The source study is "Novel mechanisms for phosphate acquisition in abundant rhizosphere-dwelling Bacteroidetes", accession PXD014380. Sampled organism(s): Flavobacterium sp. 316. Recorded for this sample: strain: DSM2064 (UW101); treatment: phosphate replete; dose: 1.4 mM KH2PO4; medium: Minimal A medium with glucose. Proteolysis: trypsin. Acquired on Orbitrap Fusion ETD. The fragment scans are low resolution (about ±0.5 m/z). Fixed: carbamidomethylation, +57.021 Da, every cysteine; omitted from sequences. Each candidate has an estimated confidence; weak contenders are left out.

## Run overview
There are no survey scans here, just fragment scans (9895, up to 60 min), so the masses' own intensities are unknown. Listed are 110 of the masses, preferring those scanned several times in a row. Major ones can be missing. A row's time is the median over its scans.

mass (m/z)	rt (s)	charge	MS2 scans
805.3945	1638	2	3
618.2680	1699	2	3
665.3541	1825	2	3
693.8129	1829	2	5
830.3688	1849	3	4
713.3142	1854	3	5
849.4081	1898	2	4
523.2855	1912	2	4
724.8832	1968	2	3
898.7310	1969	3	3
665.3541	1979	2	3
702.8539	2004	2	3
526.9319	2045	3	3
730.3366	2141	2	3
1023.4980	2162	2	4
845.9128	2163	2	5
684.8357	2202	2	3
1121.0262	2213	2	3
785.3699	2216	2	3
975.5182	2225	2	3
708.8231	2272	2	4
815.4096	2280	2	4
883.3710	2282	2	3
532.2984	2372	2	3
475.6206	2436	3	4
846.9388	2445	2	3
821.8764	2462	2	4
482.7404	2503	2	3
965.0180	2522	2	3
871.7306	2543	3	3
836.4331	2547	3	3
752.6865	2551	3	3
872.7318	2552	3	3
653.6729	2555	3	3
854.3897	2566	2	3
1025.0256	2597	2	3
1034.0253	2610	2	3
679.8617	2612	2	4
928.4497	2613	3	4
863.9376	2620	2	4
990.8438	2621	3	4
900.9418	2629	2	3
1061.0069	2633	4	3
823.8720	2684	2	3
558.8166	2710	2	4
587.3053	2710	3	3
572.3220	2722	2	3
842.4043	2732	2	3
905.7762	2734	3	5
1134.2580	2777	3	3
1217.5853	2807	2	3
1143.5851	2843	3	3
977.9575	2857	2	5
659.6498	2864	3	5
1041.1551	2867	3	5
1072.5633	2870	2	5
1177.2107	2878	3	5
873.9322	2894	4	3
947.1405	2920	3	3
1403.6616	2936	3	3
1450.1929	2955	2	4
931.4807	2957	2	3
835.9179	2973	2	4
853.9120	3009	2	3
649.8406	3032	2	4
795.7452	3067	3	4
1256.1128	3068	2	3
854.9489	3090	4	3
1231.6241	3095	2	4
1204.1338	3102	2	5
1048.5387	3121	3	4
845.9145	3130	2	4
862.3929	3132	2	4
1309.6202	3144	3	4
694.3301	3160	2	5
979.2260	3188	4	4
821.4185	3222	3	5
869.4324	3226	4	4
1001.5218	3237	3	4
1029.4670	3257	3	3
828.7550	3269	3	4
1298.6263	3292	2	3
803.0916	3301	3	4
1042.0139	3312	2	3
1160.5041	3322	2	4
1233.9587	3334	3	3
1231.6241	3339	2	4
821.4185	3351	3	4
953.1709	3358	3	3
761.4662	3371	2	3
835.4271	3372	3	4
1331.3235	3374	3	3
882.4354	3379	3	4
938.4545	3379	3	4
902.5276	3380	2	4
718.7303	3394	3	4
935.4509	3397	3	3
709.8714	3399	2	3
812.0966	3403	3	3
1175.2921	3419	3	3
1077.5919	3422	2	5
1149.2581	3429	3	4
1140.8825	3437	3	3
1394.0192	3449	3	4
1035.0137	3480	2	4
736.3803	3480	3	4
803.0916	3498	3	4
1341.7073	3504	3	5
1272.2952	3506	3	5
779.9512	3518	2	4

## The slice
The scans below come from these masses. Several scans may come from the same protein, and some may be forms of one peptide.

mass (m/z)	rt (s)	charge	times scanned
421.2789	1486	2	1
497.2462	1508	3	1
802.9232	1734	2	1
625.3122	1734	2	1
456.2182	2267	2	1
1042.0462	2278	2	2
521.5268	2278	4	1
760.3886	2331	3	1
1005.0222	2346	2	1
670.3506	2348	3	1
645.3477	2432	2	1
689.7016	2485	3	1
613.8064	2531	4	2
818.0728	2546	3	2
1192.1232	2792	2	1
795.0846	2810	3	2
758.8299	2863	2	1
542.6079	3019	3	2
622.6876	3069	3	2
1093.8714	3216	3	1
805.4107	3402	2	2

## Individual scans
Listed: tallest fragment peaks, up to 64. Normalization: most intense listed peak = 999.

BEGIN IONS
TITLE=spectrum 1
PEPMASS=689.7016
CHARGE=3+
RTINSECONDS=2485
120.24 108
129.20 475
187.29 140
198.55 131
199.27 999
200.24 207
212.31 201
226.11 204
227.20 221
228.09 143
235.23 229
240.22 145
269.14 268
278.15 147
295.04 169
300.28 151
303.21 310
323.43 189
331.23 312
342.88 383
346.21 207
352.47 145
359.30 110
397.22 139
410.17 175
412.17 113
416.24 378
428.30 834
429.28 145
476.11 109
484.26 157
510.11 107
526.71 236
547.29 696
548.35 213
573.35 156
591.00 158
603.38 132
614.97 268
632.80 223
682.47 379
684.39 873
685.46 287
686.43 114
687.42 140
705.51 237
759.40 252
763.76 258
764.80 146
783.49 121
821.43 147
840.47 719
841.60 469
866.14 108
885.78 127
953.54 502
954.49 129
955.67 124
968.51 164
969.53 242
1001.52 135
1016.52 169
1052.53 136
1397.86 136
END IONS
Suggested sequence: ILADEKTDEVLGVHMIGAR
Assignment confidence: firm
From: Dihydrolipoyl dehydrogenase (SAMN02927916_1780, A0ABY0LPA3, Flavobacterium anhuiense)
Identified fragments:
| m/z | ion |
|---|---|
| 303.21 | y3 |
| 416.24 | y4 |
| 547.29 | y5 |
| 684.39 | y6 |
| 342.88 | y6²⁺ |
| 783.49 | y7 |
| 840.47 | y8 |
| 953.54 | y9 |
| 1052.53 | y10 |
| 526.71 | y10²⁺ |
| 1397.86 | y13 |
| 763.76 | y14²⁺ |
| 885.78 | y16²⁺ |
| 227.20 | b2 |
| 968.51 | y18-H2O²⁺ |
| 199.27 | a2 |
| 548.35 | y5 M+1 |
| 685.46 | y6 M+1 |
| 841.60 | y8 M+1 |
| 954.49 | y9 M+1 |

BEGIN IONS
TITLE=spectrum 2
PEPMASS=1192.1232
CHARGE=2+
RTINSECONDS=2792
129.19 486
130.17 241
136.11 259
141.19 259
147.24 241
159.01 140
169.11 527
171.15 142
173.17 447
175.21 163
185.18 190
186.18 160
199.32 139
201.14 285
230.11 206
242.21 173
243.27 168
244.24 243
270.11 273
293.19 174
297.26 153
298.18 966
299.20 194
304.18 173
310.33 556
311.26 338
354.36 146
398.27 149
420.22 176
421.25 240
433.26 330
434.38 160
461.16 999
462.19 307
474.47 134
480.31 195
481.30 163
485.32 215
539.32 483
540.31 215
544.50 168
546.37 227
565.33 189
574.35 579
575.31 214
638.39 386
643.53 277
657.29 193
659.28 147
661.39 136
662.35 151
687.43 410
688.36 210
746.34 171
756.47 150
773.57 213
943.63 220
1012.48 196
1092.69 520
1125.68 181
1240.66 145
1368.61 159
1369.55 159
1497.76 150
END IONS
Suggested sequence: none found

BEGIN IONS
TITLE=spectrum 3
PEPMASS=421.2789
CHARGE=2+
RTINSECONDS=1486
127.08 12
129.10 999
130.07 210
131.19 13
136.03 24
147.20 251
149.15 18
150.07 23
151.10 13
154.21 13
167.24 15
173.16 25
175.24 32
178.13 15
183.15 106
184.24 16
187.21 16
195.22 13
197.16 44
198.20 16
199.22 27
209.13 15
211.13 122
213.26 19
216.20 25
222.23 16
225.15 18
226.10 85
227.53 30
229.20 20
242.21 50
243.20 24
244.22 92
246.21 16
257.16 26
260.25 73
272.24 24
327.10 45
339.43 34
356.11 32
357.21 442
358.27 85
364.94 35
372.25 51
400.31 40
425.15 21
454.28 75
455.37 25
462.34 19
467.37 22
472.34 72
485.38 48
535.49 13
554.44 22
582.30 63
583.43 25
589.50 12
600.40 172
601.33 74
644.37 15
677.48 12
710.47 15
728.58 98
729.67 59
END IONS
Suggested sequence: KLDPKIK
Assignment confidence: tentative
Also possible: KIDPKLK, tentative; KLDLPKK, speculative; LKDPKIK, speculative
From: Competence protein (EH230_04455, A0A437U9I2, Flavobacterium columnare), if the peptide is right
Identified fragments (first sequence):
| m/z | ion |
|---|---|
| 147.20 | y1 |
| 260.25 | y2 |
| 485.38 | y4 |
| 600.40 | y5 |
| 357.21 | b3 |
| 454.28 | b4 |
| 129.10 | y1-H2O |
| 467.37 | y4-H2O |
| 358.27 | b3 M+1 |
| 455.37 | b4 M+1 |
| 601.33 | y5 M+1 |

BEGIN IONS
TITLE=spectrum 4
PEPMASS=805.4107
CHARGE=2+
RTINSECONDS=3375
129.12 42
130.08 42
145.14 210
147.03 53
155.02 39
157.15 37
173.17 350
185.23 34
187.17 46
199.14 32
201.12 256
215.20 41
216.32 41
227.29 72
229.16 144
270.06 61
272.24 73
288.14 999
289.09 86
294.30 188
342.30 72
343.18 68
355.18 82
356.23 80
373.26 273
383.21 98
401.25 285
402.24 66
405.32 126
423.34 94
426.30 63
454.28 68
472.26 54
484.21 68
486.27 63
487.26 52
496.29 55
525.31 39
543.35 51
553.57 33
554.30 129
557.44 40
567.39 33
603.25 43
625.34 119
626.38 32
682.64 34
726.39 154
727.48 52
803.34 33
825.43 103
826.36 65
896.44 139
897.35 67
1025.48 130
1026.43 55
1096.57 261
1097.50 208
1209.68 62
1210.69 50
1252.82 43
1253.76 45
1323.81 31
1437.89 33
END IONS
Suggested sequence: TADLIAEAVTAMEFK
Assignment confidence: firm
From: Dihydrolipoyl dehydrogenase (SAMN02927916_1780, A0ABY0LPA3, Flavobacterium anhuiense)
Identified fragments:
| m/z | ion |
|---|---|
| 147.03 | y1 |
| 294.30 | y2 |
| 423.34 | y3 |
| 554.30 | y4 |
| 625.34 | y5 |
| 726.39 | y6 |
| 825.43 | y7 |
| 896.44 | y8 |
| 1025.48 | y9 |
| 1096.57 | y10 |
| 1209.68 | y11 |
| 1437.89 | y13 |
| 173.17 | b2 |
| 288.14 | b3 |
| 401.25 | b4 |
| 129.12 | y1-H2O |
| 405.32 | y3-H2O |
| 155.02 | b2-H2O |
| 270.06 | b3-H2O |
| 383.21 | b4-H2O |
| 496.29 | b5-H2O |
| 567.39 | b6-H2O |
| 145.14 | a2 |
| 373.26 | a4 |
| 486.27 | a5 |
| 557.44 | a6 |
| 402.24 | b4 M+1 |
| 626.38 | y5 M+1 |
| 727.48 | y6 M+1 |
| 826.36 | y7 M+1 |
| 897.35 | y8 M+1 |
| 1026.43 | y9 M+1 |
| 1097.50 | y10 M+1 |
| 1210.69 | y11 M+1 |

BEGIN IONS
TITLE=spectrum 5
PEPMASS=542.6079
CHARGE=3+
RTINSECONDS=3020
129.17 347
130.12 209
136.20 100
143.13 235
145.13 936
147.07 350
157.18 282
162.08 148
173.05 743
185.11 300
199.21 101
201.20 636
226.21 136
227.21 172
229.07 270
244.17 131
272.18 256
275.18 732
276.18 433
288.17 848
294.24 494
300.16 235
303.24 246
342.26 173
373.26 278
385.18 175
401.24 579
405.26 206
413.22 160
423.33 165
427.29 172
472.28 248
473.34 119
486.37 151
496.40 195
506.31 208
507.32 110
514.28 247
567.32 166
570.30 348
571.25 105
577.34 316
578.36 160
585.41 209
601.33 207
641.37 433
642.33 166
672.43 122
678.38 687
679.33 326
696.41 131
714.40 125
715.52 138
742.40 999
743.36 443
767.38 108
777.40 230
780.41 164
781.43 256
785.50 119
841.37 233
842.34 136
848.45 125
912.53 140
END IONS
Compared with scan 4, the neutral mass is about 16.00 Da heavier. Recurring here: scan 4's b2, b3, b4, y1, y2 and y3. Moved by the same mass: that scan's y4 to 570.30, y5 to 641.37, y6 to 742.40, y7 to 841.37, y8 to 912.53.
Suggested sequence: TADLIAEAVTAM(+15.99)EFK
Assignment confidence: firm
From: Dihydrolipoyl dehydrogenase (SAMN02927916_1780, A0ABY0LPA3, Flavobacterium anhuiense)
Identified fragments:
| m/z | ion |
|---|---|
| 147.07 | y1 |
| 294.24 | y2 |
| 423.33 | y3 |
| 570.30 | y4 |
| 641.37 | y5 |
| 742.40 | y6 |
| 841.37 | y7 |
| 912.53 | y8 |
| 173.05 | b2 |
| 288.17 | b3 |
| 401.24 | b4 |
| 514.28 | b5 |
| 585.41 | b6 |
| 714.40 | b7 |
| 785.50 | b8 |
| 129.17 | y1-H2O |
| 405.26 | y3-H2O |
| 567.32 | b6-H2O |
| 696.41 | b7-H2O |
| 767.38 | b8-H2O |
| 145.13 | a2 |
| 373.26 | a4 |
| 486.37 | a5 |
| 571.25 | y4 M+1 |
| 642.33 | y5 M+1 |
| 743.36 | y6 M+1 |
| 842.34 | y7 M+1 |

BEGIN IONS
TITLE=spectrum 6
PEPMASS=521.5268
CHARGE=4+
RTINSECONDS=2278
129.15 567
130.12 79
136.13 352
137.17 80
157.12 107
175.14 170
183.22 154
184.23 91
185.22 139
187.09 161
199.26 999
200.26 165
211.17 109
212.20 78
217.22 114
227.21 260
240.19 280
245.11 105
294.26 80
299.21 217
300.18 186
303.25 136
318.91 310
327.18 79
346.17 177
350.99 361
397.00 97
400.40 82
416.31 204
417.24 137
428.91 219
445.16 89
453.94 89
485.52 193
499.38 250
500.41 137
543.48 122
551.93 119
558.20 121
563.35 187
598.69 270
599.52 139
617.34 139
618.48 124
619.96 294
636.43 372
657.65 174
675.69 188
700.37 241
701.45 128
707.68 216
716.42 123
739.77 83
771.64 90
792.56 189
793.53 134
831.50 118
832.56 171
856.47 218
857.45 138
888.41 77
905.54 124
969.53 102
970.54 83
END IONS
Compared with scan 1, the neutral mass is about 16.00 Da heavier. Recurring here: that scan's b2, y3 and y4. Shifted by that mass, divided by the ion's charge: that scan's y5 to 563.35, y6 to 700.37, y6²⁺ to 350.99, y8 to 856.47, y9 to 969.53.
Suggested sequence: ILADEKTDEVLGVHM(+15.99)IGAR
Assignment confidence: firm
From: Dihydrolipoyl dehydrogenase (SAMN02927916_1780, A0ABY0LPA3, Flavobacterium anhuiense)
Identified fragments:
| m/z | ion |
|---|---|
| 175.14 | y1 |
| 303.25 | y3 |
| 416.31 | y4 |
| 563.35 | y5 |
| 700.37 | y6 |
| 350.99 | y6²⁺ |
| 856.47 | y8 |
| 428.91 | y8²⁺ |
| 969.53 | y9 |
| 485.52 | y9²⁺ |
| 707.68 | y13²⁺ |
| 771.64 | y14²⁺ |
| 227.21 | b2 |
| 157.12 | y1-H2O |
| 499.38 | b9-H2O²⁺ |
| 199.26 | a2 |
| 701.45 | y6 M+1 |
| 857.45 | y8 M+1 |

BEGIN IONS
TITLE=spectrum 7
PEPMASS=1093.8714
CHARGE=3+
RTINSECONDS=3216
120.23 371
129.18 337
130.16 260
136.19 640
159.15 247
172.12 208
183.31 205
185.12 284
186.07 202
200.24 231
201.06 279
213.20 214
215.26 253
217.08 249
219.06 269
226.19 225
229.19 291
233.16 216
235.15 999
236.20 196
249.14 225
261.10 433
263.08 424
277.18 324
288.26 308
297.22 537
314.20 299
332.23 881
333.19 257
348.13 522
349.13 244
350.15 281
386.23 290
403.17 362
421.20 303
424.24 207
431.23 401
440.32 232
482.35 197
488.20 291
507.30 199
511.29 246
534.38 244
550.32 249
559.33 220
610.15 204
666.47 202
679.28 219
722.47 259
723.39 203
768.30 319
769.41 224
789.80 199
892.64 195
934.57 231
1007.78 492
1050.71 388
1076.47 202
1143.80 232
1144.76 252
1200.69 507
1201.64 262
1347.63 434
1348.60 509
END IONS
Suggested sequence: DFSAFEAILSVSPYYNKPTQEGIYQHFK
Assignment confidence: good
From: 4-hydroxy-tetrahydrodipicolinate synthase (dapA, A0A444VSP4, Flavobacterium anhuiense)
Identified fragments:
| m/z | ion |
|---|---|
| 431.23 | y3 |
| 559.33 | y4 |
| 722.47 | y5 |
| 511.29 | y8²⁺ |
| 1347.63 | y11 |
| 1050.71 | y17²⁺ |
| 1143.80 | y19²⁺ |
| 263.08 | b2 |
| 350.15 | b3 |
| 421.20 | b4 |
| 768.30 | b7 |
| 129.18 | y1-H2O |
| 277.18 | y2-NH3 |
| 403.17 | b4-H2O |
| 679.28 | b6-H2O |
| 235.15 | a2 |
| 120.23 | F immonium |
| 136.19 | Y immonium |

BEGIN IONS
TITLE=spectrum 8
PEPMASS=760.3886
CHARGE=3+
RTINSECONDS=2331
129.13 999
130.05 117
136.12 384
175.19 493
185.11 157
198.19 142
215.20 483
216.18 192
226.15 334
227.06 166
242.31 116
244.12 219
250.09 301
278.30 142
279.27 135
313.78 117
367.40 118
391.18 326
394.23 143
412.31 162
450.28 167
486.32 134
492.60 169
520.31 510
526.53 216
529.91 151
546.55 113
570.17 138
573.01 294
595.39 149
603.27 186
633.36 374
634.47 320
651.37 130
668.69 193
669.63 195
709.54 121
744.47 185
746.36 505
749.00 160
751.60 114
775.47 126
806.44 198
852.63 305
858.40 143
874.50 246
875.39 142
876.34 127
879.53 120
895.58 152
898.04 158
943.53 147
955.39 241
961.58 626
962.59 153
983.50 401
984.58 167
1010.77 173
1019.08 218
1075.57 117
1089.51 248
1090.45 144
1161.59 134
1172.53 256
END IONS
Suggested sequence: EIKDYIKDNAQSQLLESER
Assignment confidence: firm
From: Protein GldO (NU08_1357, A0A444W214, Flavobacterium anhuiense)
Identified fragments:
| m/z | ion |
|---|---|
| 175.19 | y1 |
| 391.18 | y3 |
| 520.31 | y4 |
| 633.36 | y5 |
| 746.36 | y6 |
| 874.50 | y7 |
| 961.58 | y8 |
| 1089.51 | y9 |
| 1019.08 | y17²⁺ |
| 1075.57 | y18²⁺ |
| 486.32 | b4 |
| 943.53 | y8-H2O |
| 744.47 | b6-H2O |
| 215.20 | a2 |
| 136.12 | Y immonium |
| 875.39 | y7 M+1 |
| 962.59 | y8 M+1 |
| 1090.45 | y9 M+1 |

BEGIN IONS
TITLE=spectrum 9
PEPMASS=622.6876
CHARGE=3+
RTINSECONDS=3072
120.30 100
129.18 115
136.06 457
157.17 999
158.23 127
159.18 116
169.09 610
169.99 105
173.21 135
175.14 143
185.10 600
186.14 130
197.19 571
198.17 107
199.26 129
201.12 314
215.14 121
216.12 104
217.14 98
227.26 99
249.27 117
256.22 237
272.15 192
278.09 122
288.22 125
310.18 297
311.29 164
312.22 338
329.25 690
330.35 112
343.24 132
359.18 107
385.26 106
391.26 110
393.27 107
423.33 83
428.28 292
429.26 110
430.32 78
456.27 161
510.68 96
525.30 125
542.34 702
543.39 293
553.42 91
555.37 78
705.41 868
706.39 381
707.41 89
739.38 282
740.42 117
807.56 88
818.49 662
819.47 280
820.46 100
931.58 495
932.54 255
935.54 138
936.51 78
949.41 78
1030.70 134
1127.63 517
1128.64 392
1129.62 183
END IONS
Suggested sequence: AIAEASPVPVILYNVPGR
Assignment confidence: firm
From: 4-hydroxy-tetrahydrodipicolinate synthase (dapA, A0A444VSP4, Flavobacterium anhuiense)
Identified fragments:
| m/z | ion |
|---|---|
| 175.14 | y1 |
| 329.25 | y3 |
| 428.28 | y4 |
| 542.34 | y5 |
| 705.41 | y6 |
| 818.49 | y7 |
| 931.58 | y8 |
| 1030.70 | y9 |
| 1127.63 | y10 |
| 185.10 | b2 |
| 256.22 | b3 |
| 385.26 | b4 |
| 456.27 | b5 |
| 739.38 | b8 |
| 935.54 | b10 |
| 312.22 | y3-NH3 |
| 555.37 | y10-H2O²⁺ |
| 157.17 | a2 or y1-H2O |
| 272.15 | b6²⁺ or y5²⁺ |
| 136.06 | Y immonium |
| 429.26 | y4 M+1 |
| 706.39 | y6 M+1 |
| 740.42 | b8 M+1 |
| 819.47 | y7 M+1 |
| 932.54 | y8 M+1 |
| 936.51 | b10 M+1 |
| 1128.64 | y10 M+1 |

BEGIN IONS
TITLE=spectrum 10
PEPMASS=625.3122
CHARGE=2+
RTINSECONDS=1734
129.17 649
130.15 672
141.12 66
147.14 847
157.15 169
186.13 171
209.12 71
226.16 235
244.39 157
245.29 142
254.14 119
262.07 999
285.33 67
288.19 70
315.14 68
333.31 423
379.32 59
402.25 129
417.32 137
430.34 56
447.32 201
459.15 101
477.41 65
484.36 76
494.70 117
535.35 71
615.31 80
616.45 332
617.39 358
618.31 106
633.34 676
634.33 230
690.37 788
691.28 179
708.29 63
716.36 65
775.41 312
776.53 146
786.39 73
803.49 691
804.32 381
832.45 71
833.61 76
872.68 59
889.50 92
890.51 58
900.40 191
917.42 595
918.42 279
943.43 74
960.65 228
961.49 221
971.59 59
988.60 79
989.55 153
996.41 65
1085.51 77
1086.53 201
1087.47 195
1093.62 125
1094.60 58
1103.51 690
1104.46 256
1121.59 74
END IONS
Suggested sequence: RPYTDGLNADK
Assignment confidence: firm
From: Dihydrolipoyl dehydrogenase (SAMN02927916_1780, A0ABY0LPA3, Flavobacterium anhuiense)
Identified fragments:
| m/z | ion |
|---|---|
| 147.14 | y1 |
| 262.07 | y2 |
| 333.31 | y3 |
| 447.32 | y4 |
| 617.39 | y6 |
| 996.41 | y9 |
| 1093.62 | y10 |
| 254.14 | b2 |
| 417.32 | b3 |
| 633.34 | b5 |
| 690.37 | b6 |
| 803.49 | b7 |
| 402.25 | b7²⁺ |
| 917.42 | b8 |
| 988.60 | b9 |
| 1103.51 | b10 |
| 130.15 | y1-NH3 |
| 315.14 | y3-H2O |
| 430.34 | y4-NH3 |
| 615.31 | b5-H2O |
| 786.39 | b7-NH3 |
| 900.40 | b8-NH3 |
| 971.59 | b9-NH3 |
| 1085.51 | b10-H2O |
| 1086.53 | b10-NH3 |
| 129.17 | a1 |
| 226.16 | a2 |
| 889.50 | a8 |
| 616.45 | precursor-H2O²⁺ |
| 618.31 | y6 M+1 |
| 634.33 | b5 M+1 |
| 691.28 | b6 M+1 |
| 804.32 | b7 M+1 |
| 918.42 | b8 M+1 |
| 1094.60 | y10 M+1 |
| 1104.46 | b10 M+1 |

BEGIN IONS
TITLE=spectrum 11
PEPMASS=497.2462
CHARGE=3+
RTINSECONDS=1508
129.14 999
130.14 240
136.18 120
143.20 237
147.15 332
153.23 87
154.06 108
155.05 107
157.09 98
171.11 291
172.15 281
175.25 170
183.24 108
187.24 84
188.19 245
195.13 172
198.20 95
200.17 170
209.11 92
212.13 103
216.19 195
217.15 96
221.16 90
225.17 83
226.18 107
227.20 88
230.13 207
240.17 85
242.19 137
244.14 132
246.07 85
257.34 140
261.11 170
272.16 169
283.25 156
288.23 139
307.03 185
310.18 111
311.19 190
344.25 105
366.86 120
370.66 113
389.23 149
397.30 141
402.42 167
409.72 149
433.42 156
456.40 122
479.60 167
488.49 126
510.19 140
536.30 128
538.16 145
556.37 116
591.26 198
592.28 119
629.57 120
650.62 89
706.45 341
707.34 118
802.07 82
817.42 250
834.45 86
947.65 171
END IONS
Suggested sequence: NTQAGALQDSDKNK
Assignment confidence: firm
From: SprA (NU08_4010, A0A444VTE5, Flavobacterium anhuiense)
Identified fragments:
| m/z | ion |
|---|---|
| 147.15 | y1 |
| 261.11 | y2 |
| 389.23 | y3 |
| 591.26 | y5 |
| 706.45 | y6 |
| 834.45 | y7 |
| 947.65 | y8 |
| 216.19 | b2 |
| 344.25 | b3 |
| 129.14 | y1-H2O |
| 397.30 | b4-H2O |
| 188.19 | a2 |
| 707.34 | y6 M+1 |

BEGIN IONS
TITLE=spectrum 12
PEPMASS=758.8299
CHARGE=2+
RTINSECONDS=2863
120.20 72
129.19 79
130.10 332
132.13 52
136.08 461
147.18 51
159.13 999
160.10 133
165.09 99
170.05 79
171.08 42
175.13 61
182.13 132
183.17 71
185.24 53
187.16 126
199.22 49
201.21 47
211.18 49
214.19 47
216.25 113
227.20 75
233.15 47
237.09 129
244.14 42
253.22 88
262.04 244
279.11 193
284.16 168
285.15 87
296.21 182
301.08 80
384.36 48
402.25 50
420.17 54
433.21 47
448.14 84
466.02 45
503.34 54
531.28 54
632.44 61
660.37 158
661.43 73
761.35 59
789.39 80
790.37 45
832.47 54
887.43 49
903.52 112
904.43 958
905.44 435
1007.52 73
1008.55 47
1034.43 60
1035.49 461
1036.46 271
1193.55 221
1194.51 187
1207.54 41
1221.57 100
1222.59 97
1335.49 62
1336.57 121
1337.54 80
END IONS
Suggested sequence: IRNFEEDMWNY
Assignment confidence: firm
From: Protein GldO (NU08_1357, A0A444W214, Flavobacterium anhuiense)
Identified fragments:
| m/z | ion |
|---|---|
| 182.13 | y1 |
| 296.21 | y2 |
| 384.36 | b3 |
| 531.28 | b4 |
| 660.37 | b5 |
| 789.39 | b6 |
| 904.43 | b7 |
| 1035.49 | b8 |
| 1221.57 | b9 |
| 1335.49 | b10 |
| 165.09 | y1-NH3 |
| 279.11 | y2-NH3 |
| 253.22 | b2-NH3 |
| 887.43 | b7-NH3 |
| 503.34 | a4 |
| 632.44 | a5 |
| 761.35 | a6 |
| 1007.52 | a8 |
| 1193.55 | a9 |
| 120.20 | F immonium |
| 136.08 | Y immonium |
| 159.13 | W immonium |
| 661.43 | b5 M+1 |
| 790.37 | b6 M+1 |
| 905.44 | b7 M+1 |
| 1036.46 | b8 M+1 |
| 1222.59 | b9 M+1 |

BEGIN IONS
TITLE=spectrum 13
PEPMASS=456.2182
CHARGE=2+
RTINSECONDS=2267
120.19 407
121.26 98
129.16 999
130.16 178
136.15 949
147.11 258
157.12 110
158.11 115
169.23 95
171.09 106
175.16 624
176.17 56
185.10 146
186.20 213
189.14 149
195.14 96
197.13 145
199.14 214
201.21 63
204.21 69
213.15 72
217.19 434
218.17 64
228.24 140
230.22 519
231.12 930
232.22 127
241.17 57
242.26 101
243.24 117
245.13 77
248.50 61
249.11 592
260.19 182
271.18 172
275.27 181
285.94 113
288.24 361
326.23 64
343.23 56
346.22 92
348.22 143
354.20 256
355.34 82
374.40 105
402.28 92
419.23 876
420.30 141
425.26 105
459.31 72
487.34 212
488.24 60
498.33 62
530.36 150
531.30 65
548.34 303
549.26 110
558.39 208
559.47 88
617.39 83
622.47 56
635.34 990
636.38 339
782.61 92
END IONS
Suggested sequence: EFSEMIR
Assignment confidence: firm
From: 4-hydroxy-tetrahydrodipicolinate synthase (dapA, A0A444VSP4, Flavobacterium anhuiense)
Identified fragments:
| m/z | ion |
|---|---|
| 175.16 | y1 |
| 288.24 | y2 |
| 419.23 | y3 |
| 548.34 | y4 |
| 635.34 | y5 |
| 157.12 | y1-H2O |
| 158.11 | y1-NH3 |
| 271.18 | y2-NH3 |
| 402.28 | y3-NH3 |
| 346.22 | b3-H2O |
| 249.11 | a2 |
| 120.19 | F immonium |
| 420.30 | y3 M+1 |
| 549.26 | y4 M+1 |
| 636.38 | y5 M+1 |

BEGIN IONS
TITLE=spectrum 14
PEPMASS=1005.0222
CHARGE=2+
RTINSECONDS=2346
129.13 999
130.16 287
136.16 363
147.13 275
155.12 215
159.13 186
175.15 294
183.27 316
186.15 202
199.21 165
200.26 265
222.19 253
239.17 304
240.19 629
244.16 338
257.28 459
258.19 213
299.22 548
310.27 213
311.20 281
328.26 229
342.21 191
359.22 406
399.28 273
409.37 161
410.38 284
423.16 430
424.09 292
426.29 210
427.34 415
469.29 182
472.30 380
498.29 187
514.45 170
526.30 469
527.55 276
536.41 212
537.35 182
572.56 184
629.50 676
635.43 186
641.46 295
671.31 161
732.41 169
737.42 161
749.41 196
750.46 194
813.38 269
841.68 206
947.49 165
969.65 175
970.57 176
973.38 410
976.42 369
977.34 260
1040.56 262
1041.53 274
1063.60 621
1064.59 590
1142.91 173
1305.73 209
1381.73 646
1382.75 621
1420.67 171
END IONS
Suggested sequence: unassigned

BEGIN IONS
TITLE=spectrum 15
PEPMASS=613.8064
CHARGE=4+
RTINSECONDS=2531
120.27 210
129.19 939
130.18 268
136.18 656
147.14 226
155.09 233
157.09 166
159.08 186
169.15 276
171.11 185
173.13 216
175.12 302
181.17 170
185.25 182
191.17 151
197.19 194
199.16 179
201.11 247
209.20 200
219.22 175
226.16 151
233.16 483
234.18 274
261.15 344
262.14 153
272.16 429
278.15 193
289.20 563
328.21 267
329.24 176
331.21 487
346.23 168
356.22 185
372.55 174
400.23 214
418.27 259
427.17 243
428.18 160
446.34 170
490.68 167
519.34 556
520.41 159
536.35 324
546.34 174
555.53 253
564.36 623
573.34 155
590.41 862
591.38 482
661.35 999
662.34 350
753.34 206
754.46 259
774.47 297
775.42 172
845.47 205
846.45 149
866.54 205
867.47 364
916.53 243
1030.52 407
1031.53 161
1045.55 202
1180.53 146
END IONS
Suggested sequence: MSHAHPTFAEAVKEAALAATENR
Assignment confidence: firm
From: Dihydrolipoyl dehydrogenase (SAMN02927916_1780, A0ABY0LPA3, Flavobacterium anhuiense)
Identified fragments:
| m/z | ion |
|---|---|
| 175.12 | y1 |
| 289.20 | y2 |
| 418.27 | y3 |
| 519.34 | y4 |
| 590.41 | y5 |
| 774.47 | y7 |
| 845.47 | y8 |
| 916.53 | y9 |
| 1045.55 | y10 |
| 219.22 | b2 |
| 356.22 | b3 |
| 427.17 | b4 |
| 490.68 | b9²⁺ |
| 555.53 | b10²⁺ |
| 1180.53 | b11 |
| 272.16 | y2-NH3 |
| 400.23 | y3-H2O |
| 573.34 | y5-NH3 |
| 201.11 | b2-H2O |
| 191.17 | a2 |
| 328.21 | a3 |
| 331.21 | b6²⁺ or y6²⁺ |
| 546.34 | b5-H2O or b10-H2O²⁺ |
| 564.36 | b5 or y16³⁺ |
| 661.35 | y6 or b6 |
| 120.27 | F immonium |
| 520.41 | y4 M+1 |
| 775.42 | y7 M+1 |

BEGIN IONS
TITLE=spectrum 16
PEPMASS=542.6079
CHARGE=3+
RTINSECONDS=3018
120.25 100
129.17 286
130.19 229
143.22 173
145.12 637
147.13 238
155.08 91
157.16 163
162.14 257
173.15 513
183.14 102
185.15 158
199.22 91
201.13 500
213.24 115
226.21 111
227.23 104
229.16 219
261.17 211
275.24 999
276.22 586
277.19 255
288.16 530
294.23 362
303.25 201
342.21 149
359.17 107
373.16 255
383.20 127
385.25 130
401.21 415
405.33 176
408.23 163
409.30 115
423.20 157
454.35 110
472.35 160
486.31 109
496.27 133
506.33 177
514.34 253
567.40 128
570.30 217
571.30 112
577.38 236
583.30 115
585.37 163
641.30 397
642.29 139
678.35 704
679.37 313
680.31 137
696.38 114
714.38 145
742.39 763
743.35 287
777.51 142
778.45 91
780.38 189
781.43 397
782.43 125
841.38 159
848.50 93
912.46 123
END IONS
Same precursor as scan 5 and at about the same time. Shared peaks include scan 5's y1, y2, y3, y4, y5, y6, y7 and y8.
Suggested sequence: TADLIAEAVTAM(+15.99)EFK
Assignment confidence: firm
From: Dihydrolipoyl dehydrogenase (SAMN02927916_1780, A0ABY0LPA3, Flavobacterium anhuiense)
Identified fragments:
| m/z | ion |
|---|---|
| 147.13 | y1 |
| 294.23 | y2 |
| 423.20 | y3 |
| 570.30 | y4 |
| 641.30 | y5 |
| 742.39 | y6 |
| 841.38 | y7 |
| 912.46 | y8 |
| 173.15 | b2 |
| 288.16 | b3 |
| 401.21 | b4 |
| 201.13 | b4²⁺ |
| 514.34 | b5 |
| 585.37 | b6 |
| 714.38 | b7 |
| 129.17 | y1-H2O |
| 155.08 | b2-H2O |
| 383.20 | b4-H2O |
| 496.27 | b5-H2O |
| 696.38 | b7-H2O |
| 145.12 | a2 |
| 486.31 | a5 |
| 120.25 | F immonium |
| 642.29 | y5 M+1 |
| 743.35 | y6 M+1 |

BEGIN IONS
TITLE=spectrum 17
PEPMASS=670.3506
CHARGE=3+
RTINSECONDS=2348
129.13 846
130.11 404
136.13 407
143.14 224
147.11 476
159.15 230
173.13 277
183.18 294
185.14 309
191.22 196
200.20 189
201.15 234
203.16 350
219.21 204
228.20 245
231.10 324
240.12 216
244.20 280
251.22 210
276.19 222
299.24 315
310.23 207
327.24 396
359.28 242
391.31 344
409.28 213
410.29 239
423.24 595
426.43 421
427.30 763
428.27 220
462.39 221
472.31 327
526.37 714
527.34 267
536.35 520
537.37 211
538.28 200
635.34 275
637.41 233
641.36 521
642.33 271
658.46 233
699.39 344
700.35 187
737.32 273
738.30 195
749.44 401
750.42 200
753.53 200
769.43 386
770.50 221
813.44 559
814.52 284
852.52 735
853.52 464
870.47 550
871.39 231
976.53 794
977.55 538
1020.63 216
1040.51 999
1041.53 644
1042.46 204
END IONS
Suggested sequence: no peptide assigned

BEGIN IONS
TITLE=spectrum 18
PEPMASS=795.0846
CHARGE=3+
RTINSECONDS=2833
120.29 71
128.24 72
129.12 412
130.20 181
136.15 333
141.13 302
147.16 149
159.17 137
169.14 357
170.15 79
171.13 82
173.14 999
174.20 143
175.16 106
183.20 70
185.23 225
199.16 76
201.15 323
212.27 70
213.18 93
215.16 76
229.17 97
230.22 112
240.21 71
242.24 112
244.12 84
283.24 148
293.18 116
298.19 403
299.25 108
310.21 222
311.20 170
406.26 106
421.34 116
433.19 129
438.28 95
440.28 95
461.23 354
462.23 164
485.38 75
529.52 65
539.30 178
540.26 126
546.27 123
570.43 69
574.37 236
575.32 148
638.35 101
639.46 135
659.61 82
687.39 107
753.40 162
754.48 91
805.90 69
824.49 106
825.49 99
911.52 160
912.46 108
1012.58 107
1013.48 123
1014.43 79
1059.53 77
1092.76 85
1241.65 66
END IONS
Suggested sequence: unknown

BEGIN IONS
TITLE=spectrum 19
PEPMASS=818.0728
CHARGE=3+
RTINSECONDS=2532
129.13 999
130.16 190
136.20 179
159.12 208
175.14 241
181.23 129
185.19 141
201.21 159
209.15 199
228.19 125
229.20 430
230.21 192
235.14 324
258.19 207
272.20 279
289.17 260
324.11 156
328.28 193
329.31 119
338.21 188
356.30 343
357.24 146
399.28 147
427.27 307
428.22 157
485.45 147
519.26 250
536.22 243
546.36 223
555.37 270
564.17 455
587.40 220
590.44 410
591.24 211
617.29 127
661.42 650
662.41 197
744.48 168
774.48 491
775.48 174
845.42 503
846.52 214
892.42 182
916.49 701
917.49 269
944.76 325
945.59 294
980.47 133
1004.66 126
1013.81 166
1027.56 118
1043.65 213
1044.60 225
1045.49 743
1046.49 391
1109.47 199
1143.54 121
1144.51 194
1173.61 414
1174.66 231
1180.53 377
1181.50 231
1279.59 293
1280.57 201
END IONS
The same neutral mass as scan 15, at another charge and at about the same time. Recurring here: that scan's y1, y2, y4, y5, y7, y8, y9 and y10.
Suggested sequence: MSHAHPTFAEAVKEAALAATENR
Assignment confidence: firm
From: Dihydrolipoyl dehydrogenase (SAMN02927916_1780, A0ABY0LPA3, Flavobacterium anhuiense)
Identified fragments:
| m/z | ion |
|---|---|
| 175.14 | y1 |
| 289.17 | y2 |
| 519.26 | y4 |
| 590.44 | y5 |
| 661.42 | y6 |
| 774.48 | y7 |
| 845.42 | y8 |
| 916.49 | y9 |
| 1045.49 | y10 |
| 1173.61 | y11 |
| 587.40 | y11²⁺ |
| 944.76 | y18²⁺ |
| 1013.81 | y19²⁺ |
| 564.17 | b5 |
| 980.47 | b9 |
| 1109.47 | b10 |
| 555.37 | b10²⁺ |
| 1180.53 | b11 |
| 1279.59 | b12 |
| 1027.56 | y10-H2O |
| 1004.66 | y19-H2O²⁺ |
| 338.21 | b3-H2O |
| 536.22 | a5 |
| 427.27 | b4 or b12³⁺ |
| 591.24 | y5 M+1 |
| 662.41 | y6 M+1 |
| 775.48 | y7 M+1 |
| 846.52 | y8 M+1 |
| 917.49 | y9 M+1 |
| 1046.49 | y10 M+1 |
| 1174.66 | y11 M+1 |
| 1181.50 | b11 M+1 |
| 1280.57 | b12 M+1 |

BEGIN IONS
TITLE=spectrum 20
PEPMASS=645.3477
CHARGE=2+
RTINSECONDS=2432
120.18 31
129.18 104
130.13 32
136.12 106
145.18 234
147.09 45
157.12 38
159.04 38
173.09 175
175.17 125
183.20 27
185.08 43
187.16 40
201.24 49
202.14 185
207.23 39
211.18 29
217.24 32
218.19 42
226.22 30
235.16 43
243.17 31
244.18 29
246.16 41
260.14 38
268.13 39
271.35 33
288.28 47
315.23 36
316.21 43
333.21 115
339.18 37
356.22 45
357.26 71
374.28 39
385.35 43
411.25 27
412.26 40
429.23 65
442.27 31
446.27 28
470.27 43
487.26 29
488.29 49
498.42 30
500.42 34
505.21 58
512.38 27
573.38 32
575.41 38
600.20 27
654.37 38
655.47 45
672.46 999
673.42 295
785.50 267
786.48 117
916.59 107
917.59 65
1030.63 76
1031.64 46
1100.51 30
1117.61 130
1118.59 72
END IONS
Suggested sequence: TASNMLPSTVVR(+14.02)
Assignment confidence: speculative
From: 4-hydroxy-tetrahydrodipicolinate synthase (dapA, A0A444VSP4, Flavobacterium anhuiense), if the peptide is right
Identified fragments:
| m/z | ion |
|---|---|
| 288.28 | y2 |
| 488.29 | y4 |
| 575.41 | y5 |
| 672.46 | y6 |
| 785.50 | y7 |
| 916.59 | y8 |
| 1030.63 | y9 |
| 1117.61 | y10 |
| 173.09 | b2 |
| 260.14 | b3 |
| 374.28 | b4 |
| 505.21 | b5 |
| 470.27 | y4-H2O |
| 654.37 | y6-H2O |
| 655.47 | y6-NH3 |
| 1100.51 | y10-NH3 |
| 356.22 | b4-H2O |
| 357.26 | b4-NH3 |
| 487.26 | b5-H2O |
| 600.20 | b6-H2O |
| 145.18 | a2 |
| 673.42 | y6 M+1 |
| 786.48 | y7 M+1 |
| 917.59 | y8 M+1 |
| 1031.64 | y9 M+1 |
| 1118.59 | y10 M+1 |

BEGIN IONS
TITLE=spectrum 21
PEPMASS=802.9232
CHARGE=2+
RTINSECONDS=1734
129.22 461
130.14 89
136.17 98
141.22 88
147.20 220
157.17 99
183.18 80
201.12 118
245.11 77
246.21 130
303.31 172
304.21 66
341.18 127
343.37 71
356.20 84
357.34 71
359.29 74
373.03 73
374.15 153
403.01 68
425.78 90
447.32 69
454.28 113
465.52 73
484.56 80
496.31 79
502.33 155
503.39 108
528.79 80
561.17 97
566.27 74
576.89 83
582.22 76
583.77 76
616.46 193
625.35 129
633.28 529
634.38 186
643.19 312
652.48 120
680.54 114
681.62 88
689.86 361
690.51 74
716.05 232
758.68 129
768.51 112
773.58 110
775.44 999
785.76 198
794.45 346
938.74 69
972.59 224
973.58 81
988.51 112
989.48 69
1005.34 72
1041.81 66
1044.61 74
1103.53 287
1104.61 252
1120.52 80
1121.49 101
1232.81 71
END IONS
Against scan 10, this peptide measures about 355.22 Da heavier. Recurring here: that scan's b5, b6, b9, b10 and y1. Shifted by that mass: that scan's y6 to 972.59 (y10 here).
Suggested sequence: RPYTDGLNADKAGVK
Assignment confidence: firm
From: Dihydrolipoyl dehydrogenase (SAMN02927916_1780, A0ABY0LPA3, Flavobacterium anhuiense)
Identified fragments:
| m/z | ion |
|---|---|
| 147.20 | y1 |
| 246.21 | y2 |
| 303.31 | y3 |
| 374.15 | y4 |
| 502.33 | y5 |
| 972.59 | y10 |
| 633.28 | b5 |
| 690.51 | b6 |
| 988.51 | b9 |
| 1103.53 | b10 |
| 680.54 | b13²⁺ |
| 356.20 | y4-H2O |
| 716.05 | y14-H2O²⁺ |
| 129.22 | a1 |
| 775.44 | a7 |
| 616.46 | b11²⁺ or b5-NH3 |
| 136.17 | Y immonium |
| 634.38 | b5 M+1 |
| 973.58 | y10 M+1 |
| 989.48 | b9 M+1 |
| 1104.61 | b10 M+1 |

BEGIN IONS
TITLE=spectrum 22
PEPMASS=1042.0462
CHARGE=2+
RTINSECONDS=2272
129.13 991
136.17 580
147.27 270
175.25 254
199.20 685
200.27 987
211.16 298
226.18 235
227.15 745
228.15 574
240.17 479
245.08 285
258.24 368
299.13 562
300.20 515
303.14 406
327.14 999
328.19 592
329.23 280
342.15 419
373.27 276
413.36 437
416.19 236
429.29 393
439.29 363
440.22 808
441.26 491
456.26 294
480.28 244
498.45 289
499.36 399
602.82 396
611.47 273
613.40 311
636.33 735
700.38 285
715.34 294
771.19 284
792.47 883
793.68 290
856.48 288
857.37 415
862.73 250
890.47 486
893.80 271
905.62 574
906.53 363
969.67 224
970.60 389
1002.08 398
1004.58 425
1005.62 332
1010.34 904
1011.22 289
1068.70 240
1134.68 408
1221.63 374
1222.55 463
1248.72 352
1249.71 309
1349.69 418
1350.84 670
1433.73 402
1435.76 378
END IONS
Same neutral mass as scan 6, at another charge and at about the same time. Recurring here: scan 6's b2, y1, y3, y4, y6, y8 and y9.
Suggested sequence: ILADEKTDEVLGVHM(+15.99)IGAR
Assignment confidence: good
From: Dihydrolipoyl dehydrogenase (SAMN02927916_1780, A0ABY0LPA3, Flavobacterium anhuiense)
Identified fragments:
| m/z | ion |
|---|---|
| 175.25 | y1 |
| 303.14 | y3 |
| 416.19 | y4 |
| 700.38 | y6 |
| 856.48 | y8 |
| 969.67 | y9 |
| 1068.70 | y10 |
| 893.80 | y16²⁺ |
| 227.15 | b2 |
| 413.36 | b4 |
| 199.20 | a2 |
| 771.19 | b7 or y14²⁺ |

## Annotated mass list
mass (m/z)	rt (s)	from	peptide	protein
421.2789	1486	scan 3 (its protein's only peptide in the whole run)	KLDPKIK (only a guess)	Competence protein (A0A437U9I2), if the peptide is right (rests on one peptide)
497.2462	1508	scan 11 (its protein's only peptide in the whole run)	NTQAGALQDSDKNK	SprA (A0A444VTE5) (rests on one peptide)
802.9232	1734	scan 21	RPYTDGLNADKAGVK	Dihydrolipoyl dehydrogenase (A0ABY0LPA3)
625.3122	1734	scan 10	RPYTDGLNADK	Dihydrolipoyl dehydrogenase (A0ABY0LPA3)
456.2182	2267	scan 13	EFSEMIR	dapA
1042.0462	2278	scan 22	ILADEKTDEVLGVHM(+15.99)IGAR	Dihydrolipoyl dehydrogenase (A0ABY0LPA3)
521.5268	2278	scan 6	ILADEKTDEVLGVHM(+15.99)IGAR	Dihydrolipoyl dehydrogenase (A0ABY0LPA3)
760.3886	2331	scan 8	EIKDYIKDNAQSQLLESER	Protein GldO (A0A444W214)
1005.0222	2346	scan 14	not assigned	-
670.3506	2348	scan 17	not assigned	-
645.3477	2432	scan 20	TASNMLPSTVVR(+14.02) (only a guess)	dapA, if the peptide is right
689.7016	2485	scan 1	ILADEKTDEVLGVHMIGAR	Dihydrolipoyl dehydrogenase (A0ABY0LPA3)
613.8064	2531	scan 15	MSHAHPTFAEAVKEAALAATENR	Dihydrolipoyl dehydrogenase (A0ABY0LPA3)
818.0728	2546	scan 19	MSHAHPTFAEAVKEAALAATENR	Dihydrolipoyl dehydrogenase (A0ABY0LPA3)
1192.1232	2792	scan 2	not assigned	-
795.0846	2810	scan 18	not assigned	-
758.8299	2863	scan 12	IRNFEEDMWNY	Protein GldO (A0A444W214)
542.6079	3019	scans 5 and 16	TADLIAEAVTAM(+15.99)EFK	Dihydrolipoyl dehydrogenase (A0ABY0LPA3)
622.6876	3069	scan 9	AIAEASPVPVILYNVPGR	dapA
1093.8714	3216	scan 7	DFSAFEAILSVSPYYNKPTQEGIYQHFK	dapA
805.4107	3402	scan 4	TADLIAEAVTAMEFK	Dihydrolipoyl dehydrogenase (A0ABY0LPA3)

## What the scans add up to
- Scans 1, 4, 5, 6, 10, 15, 16, 19, 21 and 22: 5 peptides of Dihydrolipoyl dehydrogenase (SAMN02927916_1780, A0ABY0LPA3, Flavobacterium anhuiense). These scans cover residues 274-288, 399-432 and 441-463 of its 467 residues.
- Scans 7, 9 and 13: 3 peptides of 4-hydroxy-tetrahydrodipicolinate synthase (dapA, A0A444VSP4, Flavobacterium anhuiense). These scans cover residues 95-140 and 216-222 of its 293 residues. Scan 20 may belong here too.
- Scans 8 and 12: 2 peptides of Protein GldO (NU08_1357, A0A444W214, Flavobacterium anhuiense). These scans cover residues 297-315 and 320-330 of its 330 residues.